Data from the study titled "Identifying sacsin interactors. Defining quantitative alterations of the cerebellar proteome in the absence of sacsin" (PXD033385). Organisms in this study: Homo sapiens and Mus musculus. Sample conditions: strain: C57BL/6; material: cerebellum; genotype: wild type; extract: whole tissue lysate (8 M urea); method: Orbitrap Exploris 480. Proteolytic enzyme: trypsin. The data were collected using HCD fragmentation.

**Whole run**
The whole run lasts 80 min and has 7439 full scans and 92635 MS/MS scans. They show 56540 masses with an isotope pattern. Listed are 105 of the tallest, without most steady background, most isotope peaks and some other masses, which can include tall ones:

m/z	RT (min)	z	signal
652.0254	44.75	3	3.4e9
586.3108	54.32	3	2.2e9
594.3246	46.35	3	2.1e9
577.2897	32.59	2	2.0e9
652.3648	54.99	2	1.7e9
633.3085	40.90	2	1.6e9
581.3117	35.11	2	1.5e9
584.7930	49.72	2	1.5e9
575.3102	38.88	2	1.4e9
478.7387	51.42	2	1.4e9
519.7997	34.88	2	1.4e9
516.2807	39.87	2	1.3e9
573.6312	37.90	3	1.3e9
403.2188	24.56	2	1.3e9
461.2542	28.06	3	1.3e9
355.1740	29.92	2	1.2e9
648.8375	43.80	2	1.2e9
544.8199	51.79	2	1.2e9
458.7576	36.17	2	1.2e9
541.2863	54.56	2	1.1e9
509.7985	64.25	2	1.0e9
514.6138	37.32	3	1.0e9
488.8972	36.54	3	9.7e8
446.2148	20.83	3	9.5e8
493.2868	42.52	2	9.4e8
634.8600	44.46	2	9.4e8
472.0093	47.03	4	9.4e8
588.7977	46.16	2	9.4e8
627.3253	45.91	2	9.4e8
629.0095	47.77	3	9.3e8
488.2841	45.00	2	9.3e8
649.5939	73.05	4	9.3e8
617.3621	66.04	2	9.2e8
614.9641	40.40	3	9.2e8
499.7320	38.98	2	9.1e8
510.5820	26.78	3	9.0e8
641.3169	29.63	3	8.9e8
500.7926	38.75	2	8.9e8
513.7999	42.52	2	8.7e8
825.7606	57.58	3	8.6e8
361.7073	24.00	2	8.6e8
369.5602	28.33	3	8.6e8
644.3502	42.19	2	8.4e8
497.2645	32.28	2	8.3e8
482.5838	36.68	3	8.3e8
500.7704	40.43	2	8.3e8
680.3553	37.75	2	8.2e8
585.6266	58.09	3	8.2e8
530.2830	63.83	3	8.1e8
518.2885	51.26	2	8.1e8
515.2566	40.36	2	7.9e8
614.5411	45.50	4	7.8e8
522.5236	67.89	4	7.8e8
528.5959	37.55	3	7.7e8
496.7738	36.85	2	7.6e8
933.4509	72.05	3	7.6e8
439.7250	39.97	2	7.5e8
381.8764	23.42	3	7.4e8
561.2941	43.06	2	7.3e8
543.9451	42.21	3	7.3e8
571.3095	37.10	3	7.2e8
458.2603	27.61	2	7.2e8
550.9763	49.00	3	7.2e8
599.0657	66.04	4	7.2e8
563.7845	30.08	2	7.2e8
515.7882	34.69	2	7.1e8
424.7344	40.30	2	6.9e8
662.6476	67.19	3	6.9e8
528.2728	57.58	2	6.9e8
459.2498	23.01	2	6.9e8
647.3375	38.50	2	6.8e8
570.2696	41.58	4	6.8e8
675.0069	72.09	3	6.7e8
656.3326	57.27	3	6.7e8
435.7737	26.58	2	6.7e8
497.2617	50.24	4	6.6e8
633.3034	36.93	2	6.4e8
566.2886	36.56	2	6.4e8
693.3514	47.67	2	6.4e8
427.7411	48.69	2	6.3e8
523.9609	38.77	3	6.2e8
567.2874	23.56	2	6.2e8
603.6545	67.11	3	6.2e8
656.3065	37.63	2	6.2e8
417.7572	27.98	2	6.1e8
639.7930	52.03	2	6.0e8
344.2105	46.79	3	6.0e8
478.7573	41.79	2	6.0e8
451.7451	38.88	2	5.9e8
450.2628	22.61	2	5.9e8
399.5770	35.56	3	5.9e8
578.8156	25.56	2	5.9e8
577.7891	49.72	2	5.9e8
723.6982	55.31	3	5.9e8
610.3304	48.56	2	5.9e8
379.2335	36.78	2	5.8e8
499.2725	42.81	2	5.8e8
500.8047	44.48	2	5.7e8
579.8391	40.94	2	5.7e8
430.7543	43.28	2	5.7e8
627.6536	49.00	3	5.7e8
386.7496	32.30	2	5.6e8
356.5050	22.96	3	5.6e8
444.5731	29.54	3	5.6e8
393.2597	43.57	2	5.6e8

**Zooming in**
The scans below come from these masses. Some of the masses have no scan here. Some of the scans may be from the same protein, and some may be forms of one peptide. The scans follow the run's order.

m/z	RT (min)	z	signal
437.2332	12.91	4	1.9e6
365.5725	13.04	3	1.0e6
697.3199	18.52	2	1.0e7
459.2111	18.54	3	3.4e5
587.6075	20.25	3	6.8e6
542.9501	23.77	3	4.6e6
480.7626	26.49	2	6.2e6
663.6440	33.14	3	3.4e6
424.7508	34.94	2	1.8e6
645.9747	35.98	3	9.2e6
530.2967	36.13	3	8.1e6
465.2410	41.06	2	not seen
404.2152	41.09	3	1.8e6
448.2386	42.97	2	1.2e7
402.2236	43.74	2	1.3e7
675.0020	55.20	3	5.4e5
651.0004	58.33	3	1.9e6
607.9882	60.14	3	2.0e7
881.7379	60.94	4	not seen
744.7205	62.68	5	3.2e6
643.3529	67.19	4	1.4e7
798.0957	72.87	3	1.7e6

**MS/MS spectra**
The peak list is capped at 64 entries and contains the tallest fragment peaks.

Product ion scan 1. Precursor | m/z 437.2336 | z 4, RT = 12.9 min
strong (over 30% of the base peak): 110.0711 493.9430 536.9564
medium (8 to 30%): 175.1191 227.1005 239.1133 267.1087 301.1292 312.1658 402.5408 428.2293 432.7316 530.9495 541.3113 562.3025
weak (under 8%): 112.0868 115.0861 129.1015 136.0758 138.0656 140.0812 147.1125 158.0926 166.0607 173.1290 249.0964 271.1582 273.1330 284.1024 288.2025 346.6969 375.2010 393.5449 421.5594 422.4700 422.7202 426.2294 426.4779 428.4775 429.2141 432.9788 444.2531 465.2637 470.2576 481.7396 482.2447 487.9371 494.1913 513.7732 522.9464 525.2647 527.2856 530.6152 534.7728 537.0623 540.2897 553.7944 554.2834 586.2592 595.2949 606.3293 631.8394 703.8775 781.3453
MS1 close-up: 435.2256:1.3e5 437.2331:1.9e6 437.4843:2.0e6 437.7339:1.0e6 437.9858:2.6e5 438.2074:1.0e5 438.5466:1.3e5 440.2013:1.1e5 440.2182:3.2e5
Explained peaks: 175.1191 is y1, 444.2531 is y4, 541.3113 is y5, 271.1582 is y5++, 513.7732 is y10++, 562.3025 is y11++, 375.2010 is y11+++, 493.9430 is y14+++, 536.9564 is y15+++, 267.1087 is b2, 312.1658 is b5++, 481.7396 is b9++, 525.2647 is b10++, 402.5408 is b11+++, 158.0926 is y1-NH3, 553.7944 is y11-NH3++, 631.8394 is y12-NH3++, 249.0964 is b2-H2O, 239.1133 is a2, 432.7316 is prec-H2O++++, 432.9788 is prec-NH3++++, 110.0711 is imm(H), 112.0868 is imm(R-NH3), 482.2447 is b9++ 13C
Likeliest peptide: HESLRPGGQSRPPTAR
ID confidence: confident, 99%
Competing matches: none

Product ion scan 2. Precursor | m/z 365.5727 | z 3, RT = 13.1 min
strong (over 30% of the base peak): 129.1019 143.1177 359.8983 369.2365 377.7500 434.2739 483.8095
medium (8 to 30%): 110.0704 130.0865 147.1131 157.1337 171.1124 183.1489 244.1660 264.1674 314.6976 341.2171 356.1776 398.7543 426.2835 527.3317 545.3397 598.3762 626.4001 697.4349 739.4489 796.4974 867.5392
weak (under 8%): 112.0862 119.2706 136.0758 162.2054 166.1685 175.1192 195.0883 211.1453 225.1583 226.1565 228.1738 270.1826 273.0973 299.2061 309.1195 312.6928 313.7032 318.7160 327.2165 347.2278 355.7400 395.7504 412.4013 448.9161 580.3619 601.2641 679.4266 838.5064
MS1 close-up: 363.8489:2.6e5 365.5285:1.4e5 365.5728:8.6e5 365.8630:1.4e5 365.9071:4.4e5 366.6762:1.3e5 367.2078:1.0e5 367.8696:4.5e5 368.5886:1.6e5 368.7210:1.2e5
Explained peaks: 147.1131 is y1, 244.1660 is y2, 341.2171 is y3, 171.1124 is y3++, 598.3762 is y5, 697.4349 is y6, 796.4974 is y7, 398.7543 is y7++, 867.5392 is y8, 434.2739 is y8++, 483.8095 is y9++, 228.1738 is b2, 299.2061 is b3, 377.7500 is b7++, 426.2835 is b8++, 129.1019 is y1-H2O, 130.0865 is y1-NH3, 226.1565 is y2-H2O, 580.3619 is y5-H2O, 679.4266 is y6-H2O, 211.1453 is b2-NH3, 318.7160 is b6-NH3++, 369.2365 is b7-NH3++, 359.8983 is prec-NH3+++, 270.1826 is VAV internal, 112.0862 is imm(R-NH3)
Likeliest peptide: KVAVVRTPPK
ID confidence: confident, 99%
Competing matches: none

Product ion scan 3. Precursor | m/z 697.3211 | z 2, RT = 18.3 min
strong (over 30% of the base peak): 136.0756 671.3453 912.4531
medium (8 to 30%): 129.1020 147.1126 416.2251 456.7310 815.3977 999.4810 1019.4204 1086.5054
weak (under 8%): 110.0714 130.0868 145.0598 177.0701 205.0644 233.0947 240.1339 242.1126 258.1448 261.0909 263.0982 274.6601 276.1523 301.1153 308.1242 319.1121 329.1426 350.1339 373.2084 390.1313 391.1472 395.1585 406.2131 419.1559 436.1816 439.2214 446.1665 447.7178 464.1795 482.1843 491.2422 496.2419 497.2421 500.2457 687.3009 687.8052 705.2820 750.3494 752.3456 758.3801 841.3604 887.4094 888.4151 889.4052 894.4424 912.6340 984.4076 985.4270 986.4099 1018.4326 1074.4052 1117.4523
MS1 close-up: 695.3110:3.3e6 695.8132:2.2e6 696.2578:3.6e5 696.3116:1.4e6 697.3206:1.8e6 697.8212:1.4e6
Explained peaks: 416.2251 is y4, 671.3453 is y7, 758.3801 is y8, 815.3977 is y9, 912.4531 is y10, 456.7310 is y10++, 999.4810 is y11, 500.2457 is y11++, 1086.5054 is y12, 145.0598 is b2, 308.1242 is b3, 395.1585 is b4, 482.1843 is b5, 894.4424 is y10-H2O, 447.7178 is y10-H2O++, 491.2422 is y11-H2O++, 464.1795 is b5-H2O, 705.2820 is b8-H2O, 242.1126 is SPG internal, 329.1426 is SSPG internal, 136.0756 is imm(Y)
Likeliest peptide: SGYSSPGSPGTPGSR
ID confidence: confident, 99%
Competing matches: none

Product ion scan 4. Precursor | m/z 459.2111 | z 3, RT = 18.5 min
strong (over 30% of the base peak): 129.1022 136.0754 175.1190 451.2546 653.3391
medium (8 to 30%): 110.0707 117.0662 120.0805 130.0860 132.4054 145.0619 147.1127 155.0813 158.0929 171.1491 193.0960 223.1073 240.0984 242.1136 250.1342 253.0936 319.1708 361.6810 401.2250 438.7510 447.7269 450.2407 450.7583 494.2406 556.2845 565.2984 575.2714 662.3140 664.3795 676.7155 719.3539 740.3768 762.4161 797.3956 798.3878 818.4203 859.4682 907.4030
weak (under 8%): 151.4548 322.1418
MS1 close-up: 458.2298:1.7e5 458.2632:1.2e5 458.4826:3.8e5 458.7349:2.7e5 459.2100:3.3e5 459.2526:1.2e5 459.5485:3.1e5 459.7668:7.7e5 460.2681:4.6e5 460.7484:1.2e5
Relative to scan 3, this peptide measures about 18.02 Da lighter. Recurring here: that scan's b2. Shifted by that mass, divided by the ion's charge: that scan's y7 to 653.3391, y8 to 740.3768, y9 to 797.3956, y10++ to 447.7269.
Explained peaks: 175.1190 is y1, 319.1708 is y3, 250.1342 is y5++, 556.2845 is y6, 653.3391 is y7, 740.3768 is y8, 797.3956 is y9, 447.7269 is y10++, 145.0619 is b2, 158.0929 is y1-NH3, 361.6810 is y8-H2O++, 117.0662 is a2, 242.1136 is SPG internal, 136.0754 is imm(Y)
Likeliest peptide: SGYSSPGSPGT(-18.01)PGSR
ID confidence: leaning, 80%
Competing matches: SGYSSPGSPGTPGS(-18.01)R, doubtful, 5%

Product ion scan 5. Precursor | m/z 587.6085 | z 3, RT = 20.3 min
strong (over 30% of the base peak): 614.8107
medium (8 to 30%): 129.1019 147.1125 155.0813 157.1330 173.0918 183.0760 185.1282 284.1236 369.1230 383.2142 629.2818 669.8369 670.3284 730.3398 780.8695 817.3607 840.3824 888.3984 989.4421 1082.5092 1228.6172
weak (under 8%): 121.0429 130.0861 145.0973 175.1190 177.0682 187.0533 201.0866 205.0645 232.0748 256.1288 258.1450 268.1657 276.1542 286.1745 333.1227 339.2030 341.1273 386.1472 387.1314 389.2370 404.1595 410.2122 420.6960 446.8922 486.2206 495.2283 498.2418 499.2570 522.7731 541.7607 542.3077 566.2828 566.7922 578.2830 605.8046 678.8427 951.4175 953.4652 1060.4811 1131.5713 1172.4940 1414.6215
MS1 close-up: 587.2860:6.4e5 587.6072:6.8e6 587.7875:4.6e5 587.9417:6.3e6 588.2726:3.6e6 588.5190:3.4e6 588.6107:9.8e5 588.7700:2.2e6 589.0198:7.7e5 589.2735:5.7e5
Explained peaks: 147.1125 is y1, 276.1542 is y2, 389.2370 is y3, 522.7731 is y9++, 1131.5713 is y10, 566.2828 is y10++, 1228.6172 is y11, 614.8107 is y11++, 678.8427 is y12++, 730.3398 is y13++, 780.8695 is y14++, 201.0866 is b2, 629.2818 is b12++, 129.1019 is y1-H2O, 130.0861 is y1-NH3, 258.1450 is y2-H2O, 605.8046 is y11-H2O++, 669.8369 is y12-H2O++, 670.3284 is y12-NH3++, 183.0760 is b2-H2O, 284.1236 is b3-H2O, 387.1314 is b4-H2O, 173.0918 is a2, 177.0682 is TC-CO internal, 187.0533 is TC-H2O internal, 205.0645 is TC internal, 232.0748 is CQ internal, 333.1227 is TCQ internal, 404.1595 is ATCQ internal
Likeliest peptide: EATCQPSGTRPEDIEK
ID confidence: confident, 99%
Competing matches: none

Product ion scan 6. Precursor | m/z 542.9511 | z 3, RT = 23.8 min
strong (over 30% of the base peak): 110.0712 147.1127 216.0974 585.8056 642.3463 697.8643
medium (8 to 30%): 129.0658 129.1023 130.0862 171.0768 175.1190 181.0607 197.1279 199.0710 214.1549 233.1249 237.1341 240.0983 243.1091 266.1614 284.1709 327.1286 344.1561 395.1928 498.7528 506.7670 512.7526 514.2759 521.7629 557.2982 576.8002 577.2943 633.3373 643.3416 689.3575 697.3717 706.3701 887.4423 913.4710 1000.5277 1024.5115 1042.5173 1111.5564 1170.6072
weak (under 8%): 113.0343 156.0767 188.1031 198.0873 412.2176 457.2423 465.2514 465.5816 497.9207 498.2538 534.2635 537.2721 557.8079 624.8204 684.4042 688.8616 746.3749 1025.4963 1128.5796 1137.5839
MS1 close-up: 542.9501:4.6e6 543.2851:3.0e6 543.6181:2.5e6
Explained peaks: 147.1127 is y1, 284.1709 is y2, 684.4042 is y5, 913.4710 is y7, 506.7670 is y8++, 557.2982 is y9++, 1170.6072 is y10, 585.8056 is y10++, 642.3463 is y11++, 706.3701 is y12++, 216.0974 is b2, 344.1561 is b3, 457.2423 is b4, 129.1023 is y1-H2O, 130.0862 is y1-NH3, 266.1614 is y2-H2O, 498.2538 is y8-NH3++, 576.8002 is y10-H2O++, 577.2943 is y10-NH3++, 633.3373 is y11-H2O++, 697.3717 is y12-H2O++, 697.8643 is y12-NH3++, 198.0873 is b2-H2O, 199.0710 is b2-NH3, 327.1286 is b3-NH3, 188.1031 is a2, 537.2721 is prec-NH3+++, 243.1091 is NQ internal, 110.0712 is imm(H)
Likeliest peptide: TNQIGTVNDRLMHK
ID confidence: confident, 99%
Competing matches: none

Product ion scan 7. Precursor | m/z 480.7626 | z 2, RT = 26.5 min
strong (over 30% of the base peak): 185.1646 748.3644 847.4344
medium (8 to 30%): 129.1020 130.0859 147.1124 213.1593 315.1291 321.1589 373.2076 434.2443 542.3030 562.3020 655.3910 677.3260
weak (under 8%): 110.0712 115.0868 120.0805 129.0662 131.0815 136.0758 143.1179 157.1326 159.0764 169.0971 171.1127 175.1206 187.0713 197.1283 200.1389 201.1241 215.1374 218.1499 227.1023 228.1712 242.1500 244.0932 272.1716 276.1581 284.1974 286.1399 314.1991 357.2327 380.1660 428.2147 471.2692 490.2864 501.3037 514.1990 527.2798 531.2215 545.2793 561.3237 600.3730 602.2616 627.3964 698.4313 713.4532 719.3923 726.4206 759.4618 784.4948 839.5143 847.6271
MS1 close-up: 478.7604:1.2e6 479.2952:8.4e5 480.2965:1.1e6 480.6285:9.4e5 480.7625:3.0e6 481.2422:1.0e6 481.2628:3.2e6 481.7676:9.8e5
Explained peaks: 147.1124 is y1, 218.1499 is y2, 321.1589 is y3, 434.2443 is y4, 562.3020 is y5, 677.3260 is y6, 748.3644 is y7, 847.4344 is y8, 213.1593 is b2, 284.1974 is b3, 527.2798 is b5, 129.1020 is y1-H2O, 130.0859 is y1-NH3, 200.1389 is y2-H2O, 201.1241 is y2-NH3, 545.2793 is y5-NH3, 185.1646 is a2, 143.1179 is VA-CO internal, 159.0764 is AD-CO internal, 171.1127 is VA internal, 187.0713 is AD internal, 242.1500 is QL internal, 244.0932 is DQ internal, 286.1399 is VAD internal, 315.1291 is ADQ internal, 428.2147 is ADQL internal
Likeliest peptide: IVADQLCAK
ID confidence: confident, 99%
Competing matches: none

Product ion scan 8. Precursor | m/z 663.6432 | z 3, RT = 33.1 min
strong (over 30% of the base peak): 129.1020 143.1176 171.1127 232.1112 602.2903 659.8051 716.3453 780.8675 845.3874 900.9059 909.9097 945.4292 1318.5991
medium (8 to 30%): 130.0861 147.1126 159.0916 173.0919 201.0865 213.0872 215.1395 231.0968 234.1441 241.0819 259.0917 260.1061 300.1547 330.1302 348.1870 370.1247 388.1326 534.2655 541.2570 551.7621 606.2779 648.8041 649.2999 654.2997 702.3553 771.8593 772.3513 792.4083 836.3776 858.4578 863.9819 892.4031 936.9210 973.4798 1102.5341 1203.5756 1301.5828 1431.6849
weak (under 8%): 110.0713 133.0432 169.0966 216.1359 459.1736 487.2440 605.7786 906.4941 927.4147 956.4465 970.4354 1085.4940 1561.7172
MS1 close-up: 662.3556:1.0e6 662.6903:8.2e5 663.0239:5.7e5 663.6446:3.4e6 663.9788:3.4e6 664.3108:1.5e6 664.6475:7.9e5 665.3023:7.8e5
Explained peaks: 147.1126 is y1, 234.1441 is y2, 348.1870 is y3, 534.2655 is y4, 702.3553 is y6, 858.4578 is y7, 973.4798 is y8, 487.2440 is y8++, 1102.5341 is y9, 551.7621 is y9++, 1203.5756 is y10, 602.2903 is y10++, 1318.5991 is y11, 659.8051 is y11++, 1431.6849 is y12, 716.3453 is y12++, 780.8675 is y13++, 845.3874 is y14++, 909.9097 is y15++, 945.4292 is y16++, 171.1127 is b2, 300.1547 is b3, 129.1020 is y1-H2O, 130.0861 is y1-NH3, 216.1359 is y2-H2O, 1085.4940 is y9-NH3, 1301.5828 is y11-NH3, 771.8593 is y13-H2O++, 772.3513 is y13-NH3++, 836.3776 is y14-H2O++, 900.9059 is y15-H2O++, 936.9210 is y16-NH3++, 143.1176 is a2, 169.0966 is PA internal, 173.0919 is AE-CO internal, 201.0865 is AE internal, 213.0872 is TE-H2O internal, 231.0968 is TE internal, 241.0819 is EE-H2O internal, 259.0917 is EE internal, 330.1302 is AEE internal, 370.1247 is EEE-H2O internal, 388.1326 is EEE internal, 459.1736 is AEEE internal, 159.0916 is imm(W)
Likeliest peptide: VAEEELDTEDRPAWNSK
ID confidence: confident, 99%
Competing matches: none

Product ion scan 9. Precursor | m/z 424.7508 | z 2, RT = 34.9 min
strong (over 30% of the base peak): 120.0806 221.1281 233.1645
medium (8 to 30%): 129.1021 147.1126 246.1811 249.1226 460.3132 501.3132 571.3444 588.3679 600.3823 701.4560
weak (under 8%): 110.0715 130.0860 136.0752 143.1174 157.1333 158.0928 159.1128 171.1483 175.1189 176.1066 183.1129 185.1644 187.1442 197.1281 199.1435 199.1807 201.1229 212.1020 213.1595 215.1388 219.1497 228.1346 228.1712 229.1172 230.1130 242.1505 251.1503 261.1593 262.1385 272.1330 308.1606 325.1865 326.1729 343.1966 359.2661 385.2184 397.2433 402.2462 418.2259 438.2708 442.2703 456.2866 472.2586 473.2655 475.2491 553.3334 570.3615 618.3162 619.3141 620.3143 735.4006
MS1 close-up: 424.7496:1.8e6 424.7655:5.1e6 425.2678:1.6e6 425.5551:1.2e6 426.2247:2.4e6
Explained peaks: 175.1189 is y1, 402.2462 is y3, 501.3132 is y4, 600.3823 is y5, 249.1226 is b2, 158.0928 is y1-NH3, 272.1330 is y2-NH3, 385.2184 is y3-NH3, 221.1281 is a2, 171.1483 is VV-CO internal, 185.1644 is VL-CO internal, 199.1435 is VV internal, 213.1595 is VL internal, 228.1346 is LN internal, 120.0806 is imm(F)
Likeliest peptide: TFVVLNR
ID confidence: tentative, 60%
Competing matches: none

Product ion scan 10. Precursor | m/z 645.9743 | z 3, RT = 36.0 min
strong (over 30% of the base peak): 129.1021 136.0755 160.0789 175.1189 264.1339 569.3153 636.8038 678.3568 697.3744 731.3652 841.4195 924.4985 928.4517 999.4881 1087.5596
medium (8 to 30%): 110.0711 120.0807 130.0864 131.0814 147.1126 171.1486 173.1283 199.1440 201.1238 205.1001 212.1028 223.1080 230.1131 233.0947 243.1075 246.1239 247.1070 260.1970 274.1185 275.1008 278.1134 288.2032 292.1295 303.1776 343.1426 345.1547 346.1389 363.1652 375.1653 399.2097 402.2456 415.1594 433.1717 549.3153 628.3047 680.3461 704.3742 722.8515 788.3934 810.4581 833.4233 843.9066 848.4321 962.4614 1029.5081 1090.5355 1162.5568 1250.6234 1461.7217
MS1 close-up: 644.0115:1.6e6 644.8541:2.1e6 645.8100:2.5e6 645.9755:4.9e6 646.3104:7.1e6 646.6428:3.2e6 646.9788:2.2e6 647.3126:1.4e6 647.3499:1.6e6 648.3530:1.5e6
Explained peaks: 175.1189 is y1, 399.2097 is y3, 569.3153 is y5, 697.3744 is y6, 810.4581 is y7, 924.4985 is y8, 1087.5596 is y9, 1250.6234 is y10, 1461.7217 is y12, 731.3652 is y12++, 788.3934 is y13++, 233.0947 is b2, 680.3461 is y6-NH3, 722.8515 is y12-NH3++, 843.9066 is y14-NH3++, 343.1426 is b3-H2O, 205.1001 is a2, 375.1653 is PNY internal, 110.0711 is imm(H), 136.0755 is imm(Y)
Likeliest peptide: MTQNPNYYNLQGISHR
ID confidence: confident, 99%
Competing matches: none

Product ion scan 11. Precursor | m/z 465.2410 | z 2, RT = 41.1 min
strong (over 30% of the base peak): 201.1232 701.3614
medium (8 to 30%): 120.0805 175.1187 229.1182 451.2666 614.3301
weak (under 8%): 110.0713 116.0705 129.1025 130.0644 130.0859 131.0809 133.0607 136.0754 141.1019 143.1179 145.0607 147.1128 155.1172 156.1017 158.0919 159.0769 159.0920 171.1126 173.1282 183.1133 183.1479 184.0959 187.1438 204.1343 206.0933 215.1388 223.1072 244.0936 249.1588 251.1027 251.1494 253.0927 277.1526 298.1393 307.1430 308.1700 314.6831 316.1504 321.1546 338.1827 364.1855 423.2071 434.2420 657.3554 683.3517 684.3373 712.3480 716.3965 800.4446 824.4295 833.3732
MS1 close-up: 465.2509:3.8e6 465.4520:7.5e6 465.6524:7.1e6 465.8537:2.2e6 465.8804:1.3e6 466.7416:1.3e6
Explained peaks: 175.1187 is y1, 338.1827 is y2, 451.2666 is y3, 614.3301 is y4, 701.3614 is y5, 229.1182 is b2, 316.1504 is b3, 158.0919 is y1-NH3, 321.1546 is y2-NH3, 434.2420 is y3-NH3, 683.3517 is y5-H2O, 684.3373 is y5-NH3, 298.1393 is b3-H2O, 201.1232 is a2, 223.1072 is SY-CO internal, 249.1588 is YL-CO internal, 251.1027 is SY internal, 277.1526 is YL internal, 364.1855 is ISY internal, 136.0754 is imm(Y)
Likeliest peptide: DISYLYR
ID confidence: fairly confident, 85%
Competing matches: none

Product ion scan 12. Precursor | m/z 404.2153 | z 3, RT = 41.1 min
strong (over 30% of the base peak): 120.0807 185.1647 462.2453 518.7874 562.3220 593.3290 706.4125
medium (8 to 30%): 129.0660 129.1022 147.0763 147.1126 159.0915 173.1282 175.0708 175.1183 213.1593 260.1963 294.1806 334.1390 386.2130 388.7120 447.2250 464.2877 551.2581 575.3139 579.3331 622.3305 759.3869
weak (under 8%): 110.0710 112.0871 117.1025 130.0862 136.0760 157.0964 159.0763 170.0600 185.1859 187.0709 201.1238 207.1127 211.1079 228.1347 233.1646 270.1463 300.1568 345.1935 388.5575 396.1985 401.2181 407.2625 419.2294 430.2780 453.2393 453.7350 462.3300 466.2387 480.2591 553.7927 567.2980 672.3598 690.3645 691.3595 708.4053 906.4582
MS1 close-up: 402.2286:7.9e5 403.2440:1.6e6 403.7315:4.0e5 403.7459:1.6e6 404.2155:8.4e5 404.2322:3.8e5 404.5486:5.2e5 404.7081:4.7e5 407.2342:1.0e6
Explained peaks: 175.1183 is y1, 386.2130 is y4, 345.1935 is y6++, 388.7120 is y7++, 462.2453 is y8++, 518.7874 is y9++, 175.0708 is b2, 672.3598 is y6-NH3, 759.3869 is y7-NH3, 906.4582 is y8-NH3, 453.2393 is y8-H2O++, 453.7350 is y8-NH3++, 553.7927 is y10-NH3++, 270.1463 is b3-H2O, 147.0763 is a2, 112.0871 is imm(R-NH3), 120.0807 is imm(F)
Likeliest peptide: SSIFSFRGPGR
ID confidence: confident, 99%
Competing matches: none

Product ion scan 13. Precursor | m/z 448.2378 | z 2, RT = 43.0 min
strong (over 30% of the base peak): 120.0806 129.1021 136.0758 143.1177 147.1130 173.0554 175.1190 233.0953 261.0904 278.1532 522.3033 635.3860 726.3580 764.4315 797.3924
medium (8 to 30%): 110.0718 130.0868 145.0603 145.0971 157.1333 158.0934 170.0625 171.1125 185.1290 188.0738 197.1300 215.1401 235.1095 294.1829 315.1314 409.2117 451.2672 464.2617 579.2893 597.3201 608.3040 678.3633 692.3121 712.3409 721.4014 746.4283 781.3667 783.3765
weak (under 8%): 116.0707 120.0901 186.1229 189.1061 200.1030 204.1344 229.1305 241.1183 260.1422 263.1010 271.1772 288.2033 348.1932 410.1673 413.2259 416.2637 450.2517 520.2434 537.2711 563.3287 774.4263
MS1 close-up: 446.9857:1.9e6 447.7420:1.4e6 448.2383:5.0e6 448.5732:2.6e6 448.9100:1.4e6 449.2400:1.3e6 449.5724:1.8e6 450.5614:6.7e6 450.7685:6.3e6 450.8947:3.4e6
Explained peaks: 175.1190 is y1, 288.2033 is y2, 451.2672 is y3, 522.3033 is y4, 635.3860 is y5, 764.4315 is y6, 261.0904 is b2, 158.0934 is y1-NH3, 271.1772 is y2-NH3, 233.0953 is a2, 348.1932 is LAY internal, 136.0758 is imm(Y)
Likeliest peptide: MELAYLR
ID confidence: confident, 99%
Competing matches: none
Probably co-isolated: VAFDFAAR (2+, m/z 448.73): 171.1125 is b2, 464.2617 is y4, 579.2893 is y5, 726.3580 is y6, 797.3924 is y7

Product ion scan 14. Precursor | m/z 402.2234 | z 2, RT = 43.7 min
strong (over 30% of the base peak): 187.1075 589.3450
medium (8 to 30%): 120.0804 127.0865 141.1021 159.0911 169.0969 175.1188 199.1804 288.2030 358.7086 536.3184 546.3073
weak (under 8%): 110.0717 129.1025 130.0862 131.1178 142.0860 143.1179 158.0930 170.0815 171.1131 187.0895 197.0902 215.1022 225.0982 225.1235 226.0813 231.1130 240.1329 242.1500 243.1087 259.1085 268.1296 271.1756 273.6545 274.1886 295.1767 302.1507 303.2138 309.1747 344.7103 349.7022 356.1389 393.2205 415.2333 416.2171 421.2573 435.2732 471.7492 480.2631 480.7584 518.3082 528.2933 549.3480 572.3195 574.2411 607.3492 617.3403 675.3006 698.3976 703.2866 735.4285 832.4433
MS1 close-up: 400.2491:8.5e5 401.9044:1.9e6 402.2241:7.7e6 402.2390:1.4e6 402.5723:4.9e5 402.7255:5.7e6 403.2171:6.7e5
Explained peaks: nothing assigned
Likeliest peptide: no peptide assigned

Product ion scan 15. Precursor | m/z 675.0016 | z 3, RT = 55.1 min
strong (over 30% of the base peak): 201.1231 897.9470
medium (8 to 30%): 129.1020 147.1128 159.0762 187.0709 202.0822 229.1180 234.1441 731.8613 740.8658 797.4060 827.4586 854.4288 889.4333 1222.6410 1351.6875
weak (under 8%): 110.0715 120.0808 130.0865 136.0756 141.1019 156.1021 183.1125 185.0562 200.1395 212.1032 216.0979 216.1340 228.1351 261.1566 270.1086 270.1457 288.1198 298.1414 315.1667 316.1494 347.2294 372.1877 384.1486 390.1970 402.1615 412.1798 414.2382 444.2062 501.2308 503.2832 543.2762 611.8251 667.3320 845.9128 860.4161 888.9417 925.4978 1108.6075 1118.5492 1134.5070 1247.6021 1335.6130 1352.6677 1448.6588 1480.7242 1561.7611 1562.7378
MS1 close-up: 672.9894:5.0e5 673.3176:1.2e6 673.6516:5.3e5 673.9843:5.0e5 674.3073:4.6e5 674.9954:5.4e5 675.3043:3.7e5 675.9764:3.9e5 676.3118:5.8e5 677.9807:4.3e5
Explained peaks: 147.1128 is y1, 234.1441 is y2, 347.2294 is y3, 1108.6075 is y9, 1222.6410 is y10, 611.8251 is y10++, 1351.6875 is y11, 1480.7242 is y12, 740.8658 is y12++, 797.4060 is y13++, 854.4288 is y14++, 897.9470 is y15++, 229.1180 is b2, 316.1494 is b3, 543.2762 is b5, 129.1020 is y1-H2O, 130.0865 is y1-NH3, 216.1340 is y2-H2O, 731.8613 is y12-H2O++, 845.9128 is y14-NH3++, 888.9417 is y15-H2O++, 889.4333 is y15-NH3++, 298.1414 is b3-H2O, 412.1798 is b4-H2O, 201.1231 is a2, 200.1395 is NL-CO internal, 202.0822 is SN internal, 228.1351 is NL internal, 315.1667 is ISN internal, 444.2062 is SNLE internal, 120.0808 is imm(F)
Likeliest peptide: DISNLEENDETRFILSK
ID confidence: confident, 99%
Competing matches: none

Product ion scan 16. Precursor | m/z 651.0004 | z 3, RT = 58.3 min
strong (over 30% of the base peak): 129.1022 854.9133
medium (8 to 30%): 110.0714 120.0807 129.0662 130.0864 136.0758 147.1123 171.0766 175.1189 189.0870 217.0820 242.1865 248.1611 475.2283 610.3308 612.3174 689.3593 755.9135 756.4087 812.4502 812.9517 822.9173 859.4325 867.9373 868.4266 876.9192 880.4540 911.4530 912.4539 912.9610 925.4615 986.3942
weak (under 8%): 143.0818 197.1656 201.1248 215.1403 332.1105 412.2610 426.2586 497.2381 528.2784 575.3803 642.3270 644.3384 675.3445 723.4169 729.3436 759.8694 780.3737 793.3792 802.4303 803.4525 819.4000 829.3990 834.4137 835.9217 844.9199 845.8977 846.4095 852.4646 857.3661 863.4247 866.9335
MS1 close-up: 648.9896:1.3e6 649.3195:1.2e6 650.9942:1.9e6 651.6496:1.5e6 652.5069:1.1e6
Explained peaks: 147.1123 is y1, 857.3661 is y7, 986.3942 is y8, 854.9133 is y14++, 911.4530 is y15++, 242.1865 is b2, 426.2586 is b7++, 866.9335 is b14++, 129.1022 is y1-H2O, 130.0864 is y1-NH3, 201.1248 is y2-NH3, 822.9173 is y14-CH4SO++, 845.8977 is y14-H2O++, 846.4095 is y14-NH3++, 610.3308 is PRNEL internal, 723.4169 is PRNELL internal, 120.0807 is imm(F)
Likeliest peptide: KIPRNELLEEFM(+15.99)DTAK via the M+1 peak
ID confidence: leaning, 75%
Competing matches: none

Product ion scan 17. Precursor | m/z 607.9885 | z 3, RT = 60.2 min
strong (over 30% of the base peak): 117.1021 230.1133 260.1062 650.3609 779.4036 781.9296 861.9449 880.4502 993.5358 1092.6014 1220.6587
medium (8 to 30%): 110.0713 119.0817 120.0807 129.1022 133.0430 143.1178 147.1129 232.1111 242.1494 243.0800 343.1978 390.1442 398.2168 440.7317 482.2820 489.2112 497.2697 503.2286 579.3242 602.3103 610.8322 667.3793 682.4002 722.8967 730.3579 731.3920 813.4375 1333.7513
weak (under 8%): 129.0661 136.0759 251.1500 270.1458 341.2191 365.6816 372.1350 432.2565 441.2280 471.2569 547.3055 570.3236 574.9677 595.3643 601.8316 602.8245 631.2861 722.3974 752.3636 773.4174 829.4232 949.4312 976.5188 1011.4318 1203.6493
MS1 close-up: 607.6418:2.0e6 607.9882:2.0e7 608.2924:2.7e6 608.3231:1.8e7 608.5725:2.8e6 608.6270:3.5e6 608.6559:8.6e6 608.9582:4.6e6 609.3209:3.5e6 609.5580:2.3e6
Explained peaks: 147.1129 is y1, 432.2565 is y3, 579.3242 is y4, 650.3609 is y5, 779.4036 is y6, 880.4502 is y7, 440.7317 is y7++, 993.5358 is y8, 497.2697 is y8++, 1092.6014 is y9, 1220.6587 is y10, 610.8322 is y10++, 1333.7513 is y11, 667.3793 is y11++, 781.9296 is y13++, 861.9449 is y14++, 574.9677 is y14+++, 260.1062 is b2, 489.2112 is b4, 730.3579 is b6, 829.4232 is b7, 129.1022 is y1-H2O, 976.5188 is y8-NH3, 1203.6493 is y10-NH3, 601.8316 is y10-H2O++, 722.3974 is y12-H2O++, 722.8967 is y12-NH3++, 773.4174 is y13-NH3++, 232.1111 is a2, 602.3103 is prec-NH3+++, 230.1133 is TQ internal, 242.1494 is QL internal, 341.2191 is LQV internal, 343.1978 is TQL internal, 372.1350 is C(+57.02)TQ-H2O internal, 390.1442 is C(+57.02)TQ internal, 471.2569 is TQLQ internal, 503.2286 is C(+57.02)TQL internal, 120.0807 is imm(F), 133.0430 is imm(C(cam))
Likeliest peptide: VC(+57.02)TQLQVLTEAFREK
ID confidence: confident, 99%
Competing matches: none

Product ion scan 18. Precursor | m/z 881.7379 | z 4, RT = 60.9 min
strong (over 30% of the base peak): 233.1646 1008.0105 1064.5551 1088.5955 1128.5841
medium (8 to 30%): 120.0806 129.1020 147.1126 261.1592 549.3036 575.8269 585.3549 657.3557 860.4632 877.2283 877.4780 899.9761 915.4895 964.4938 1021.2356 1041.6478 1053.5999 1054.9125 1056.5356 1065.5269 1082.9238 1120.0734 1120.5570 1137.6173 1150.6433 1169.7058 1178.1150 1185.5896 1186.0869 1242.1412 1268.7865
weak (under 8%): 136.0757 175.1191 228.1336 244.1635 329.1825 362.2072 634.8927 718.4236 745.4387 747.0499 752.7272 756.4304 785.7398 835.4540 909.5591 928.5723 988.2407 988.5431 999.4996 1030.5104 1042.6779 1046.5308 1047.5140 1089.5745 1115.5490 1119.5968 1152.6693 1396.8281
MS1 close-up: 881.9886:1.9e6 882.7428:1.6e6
Explained peaks: 175.1191 is y1, 915.4895 is y7, 1030.5104 is y8, 835.4540 is y13++, 899.9761 is y14++, 964.4938 is y15++, 1008.0105 is y16++, 1064.5551 is y17++, 1128.5841 is y18++, 752.7272 is y18+++, 1178.1150 is y19++, 785.7398 is y19+++, 1242.1412 is y20++, 1021.2356 is y25+++, 1054.9125 is y26+++, 1088.5955 is y27+++, 1137.6173 is y28+++, 261.1592 is b2, 362.2072 is b3, 718.4236 is b6, 1041.6478 is b9, 1169.7058 is b10, 585.3549 is b10++, 634.8927 is b11++, 1396.8281 is b12, 999.4996 is y16-NH3++, 1120.0734 is y18-NH3++, 1152.6693 is b10-NH3, 233.1646 is a2, 877.2283 is prec-H2O++++, 877.4780 is prec-NH3++++, 228.1336 is QV internal, 329.1825 is QLS internal, 120.0806 is imm(F)
Likeliest peptide: LFTTVRPLIQVQLSEEQIRNKDEEIQQLR
ID confidence: confident, 99%
Competing matches: none

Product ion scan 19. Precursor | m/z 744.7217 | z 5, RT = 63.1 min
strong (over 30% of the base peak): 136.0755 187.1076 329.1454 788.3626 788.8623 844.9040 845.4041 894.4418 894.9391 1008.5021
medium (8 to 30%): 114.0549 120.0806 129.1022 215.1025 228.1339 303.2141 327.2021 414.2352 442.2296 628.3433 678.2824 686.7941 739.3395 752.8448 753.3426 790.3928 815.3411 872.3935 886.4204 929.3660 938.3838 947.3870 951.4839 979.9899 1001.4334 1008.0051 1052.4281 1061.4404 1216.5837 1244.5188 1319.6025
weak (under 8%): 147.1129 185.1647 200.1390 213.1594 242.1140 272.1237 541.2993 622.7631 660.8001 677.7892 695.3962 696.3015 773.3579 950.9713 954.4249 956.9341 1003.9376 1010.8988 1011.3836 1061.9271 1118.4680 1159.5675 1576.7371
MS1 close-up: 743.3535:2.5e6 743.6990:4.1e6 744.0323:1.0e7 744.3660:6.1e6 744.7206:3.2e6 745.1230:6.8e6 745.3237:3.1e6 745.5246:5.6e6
Explained peaks: 147.1129 is y1, 872.3935 is y8, 1244.5188 is y11, 622.7631 is y11++, 686.7941 is y12++, 114.0549 is b1, 739.3395 is b6, 1001.4334 is b8, 929.3660 is b16++, 1010.8988 is b17++, 1061.4404 is b18++, 129.1022 is y1-H2O, 677.7892 is y12-H2O++, 678.2824 is y12-NH3++, 1052.4281 is b18-H2O++, 120.0806 is imm(F), 136.0755 is imm(Y)
Likeliest peptide: (+42.01)-ADPRQEFDTMEDHAGDYTLLQDQEGDMDHGLK
ID confidence: fairly confident, 90%
Competing matches: none

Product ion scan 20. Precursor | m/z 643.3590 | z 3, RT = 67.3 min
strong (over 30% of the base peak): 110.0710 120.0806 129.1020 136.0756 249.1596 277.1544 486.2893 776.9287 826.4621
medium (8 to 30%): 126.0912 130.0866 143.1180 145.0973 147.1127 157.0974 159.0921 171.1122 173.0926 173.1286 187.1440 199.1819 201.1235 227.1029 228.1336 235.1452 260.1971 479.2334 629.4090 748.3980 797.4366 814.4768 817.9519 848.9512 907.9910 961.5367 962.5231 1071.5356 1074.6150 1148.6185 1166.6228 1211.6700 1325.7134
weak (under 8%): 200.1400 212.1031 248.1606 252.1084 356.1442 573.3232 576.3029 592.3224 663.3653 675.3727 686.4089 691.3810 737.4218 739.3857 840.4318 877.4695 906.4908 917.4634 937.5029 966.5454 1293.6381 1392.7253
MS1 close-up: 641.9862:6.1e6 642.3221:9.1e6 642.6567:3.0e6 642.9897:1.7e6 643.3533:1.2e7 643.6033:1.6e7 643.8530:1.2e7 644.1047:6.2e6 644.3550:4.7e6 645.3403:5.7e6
Explained peaks: 147.1127 is y1, 260.1971 is y2, 486.2893 is y4, 573.3232 is y5, 686.4089 is y6, 814.4768 is y7, 961.5367 is y8, 1074.6150 is y9, 1211.6700 is y10, 1325.7134 is y11, 663.3653 is y11++, 776.9287 is y14++, 826.4621 is y15++, 907.9910 is y16++, 277.1544 is b2, 129.1020 is y1-H2O, 130.0866 is y1-NH3, 797.4366 is y7-NH3, 817.9519 is y15-NH3++, 249.1596 is a2, 143.1180 is AV-CO internal, 157.0974 is VG internal, 171.1122 is AV internal, 173.1286 is LS-CO internal, 201.1235 is LS internal, 227.1029 is PE internal, 228.1336 is VGA internal, 252.1084 is NH internal, 110.0710 is imm(H), 120.0806 is imm(F), 136.0756 is imm(Y)
Likeliest peptide: LYVGAVNHLFQLSPELK
ID confidence: confident, 99%
Competing matches: none

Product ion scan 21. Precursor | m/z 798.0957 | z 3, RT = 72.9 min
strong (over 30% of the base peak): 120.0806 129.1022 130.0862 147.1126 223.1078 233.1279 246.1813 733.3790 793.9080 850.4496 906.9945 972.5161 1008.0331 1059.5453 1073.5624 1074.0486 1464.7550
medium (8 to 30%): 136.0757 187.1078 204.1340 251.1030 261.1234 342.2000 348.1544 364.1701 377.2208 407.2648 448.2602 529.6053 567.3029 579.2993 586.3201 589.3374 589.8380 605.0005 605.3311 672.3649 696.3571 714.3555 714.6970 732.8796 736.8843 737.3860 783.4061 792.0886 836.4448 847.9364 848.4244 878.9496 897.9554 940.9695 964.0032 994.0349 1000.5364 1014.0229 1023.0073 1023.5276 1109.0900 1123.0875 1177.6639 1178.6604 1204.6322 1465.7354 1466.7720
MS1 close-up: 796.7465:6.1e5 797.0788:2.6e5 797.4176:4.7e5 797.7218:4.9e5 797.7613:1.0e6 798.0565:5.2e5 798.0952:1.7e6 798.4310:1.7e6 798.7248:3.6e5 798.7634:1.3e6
Explained peaks: 147.1126 is y1, 246.1813 is y2, 377.2208 is y3, 448.2602 is y4, 579.2993 is y5, 342.2000 is b5++, 586.3201 is b9++, 672.3649 is b11++, 736.8843 is b12++, 793.9080 is b13++, 850.4496 is b14++, 906.9945 is b15++, 972.5161 is b16++, 1008.0331 is b17++, 1073.5624 is b18++, 1123.0875 is b19++, 129.1022 is y1-H2O, 130.0862 is y1-NH3, 1109.0900 is y19-H2O++, 964.0032 is b16-NH3++, 792.0886 is prec-NH3+++, 120.0806 is imm(F), 737.3860 is b12++ 13C
Likeliest peptide: RIRQELPFMATENIIMAMVK via the M+1 peak
ID confidence: confident, 99%
Competing matches: none

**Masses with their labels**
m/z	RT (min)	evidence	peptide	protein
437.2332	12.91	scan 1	HESLRPGGQSRPPTAR	Appl1
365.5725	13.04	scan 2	KVAVVRTPPK	Mapt
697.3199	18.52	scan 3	SGYSSPGSPGTPGSR	Mapt
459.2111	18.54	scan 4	SGYSSPGSPGT(-18.01)PGSR (site uncertain)	Mapt
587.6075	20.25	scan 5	EATCQPSGTRPEDIEK	Mapt
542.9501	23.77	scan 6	TNQIGTVNDRLMHK	Ist1
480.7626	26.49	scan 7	IVADQLCAK	Ist1
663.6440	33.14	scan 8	VAEEELDTEDRPAWNSK	Slc6a17
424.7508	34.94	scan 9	TFVVLNR (uncertain)	Scn8a, if the peptide is right
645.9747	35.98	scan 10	MTQNPNYYNLQGISHR	Snrnp200
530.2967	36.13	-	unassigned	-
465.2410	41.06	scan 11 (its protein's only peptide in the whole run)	DISYLYR	Folr1 (rests on one peptide)
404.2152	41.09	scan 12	SSIFSFRGPGR	Scn8a
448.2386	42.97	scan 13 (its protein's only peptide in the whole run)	MELAYLR	Lurap1 (rests on one peptide)
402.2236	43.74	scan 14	unassigned	-
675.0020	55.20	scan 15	DISNLEENDETRFILSK	Slc6a17
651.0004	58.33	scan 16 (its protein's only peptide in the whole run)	KIPRNELLEEFM(+15.99)DTAK via the M+1 peak (uncertain)	Ptcd3, if the peptide is right (rests on one peptide)
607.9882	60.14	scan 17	VC(+57.02)TQLQVLTEAFREK	Pef1
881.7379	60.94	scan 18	LFTTVRPLIQVQLSEEQIRNKDEEIQQLR	Myo18a
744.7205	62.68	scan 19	(+42.01)-ADPRQEFDTMEDHAGDYTLLQDQEGDMDHGLK	Mapt
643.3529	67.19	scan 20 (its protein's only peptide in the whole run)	LYVGAVNHLFQLSPELK	Plxnb3 (rests on one peptide)
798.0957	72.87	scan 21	RIRQELPFMATENIIMAMVK via the M+1 peak	Adsl

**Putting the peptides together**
- Scans 2, 3, 4, 5 and 19: 4 peptides of Microtubule-associated protein tau (Mapt, P10637). These scans cover residues 2-33, 148-163, 487-501 and 517-526 of its 733 residues.
- Scans 6 and 7: 2 peptides of IST1 homolog (Ist1, Q9CX00). These scans cover residues 119-127 and 138-151 of its 362 residues.
- Scans 8 and 15: 2 peptides of Sodium-dependent neutral amino acid transporter SLC6A17 (Slc6a17, Q8BJI1). These scans cover residues 50-66 and 663-679 of its 727 residues.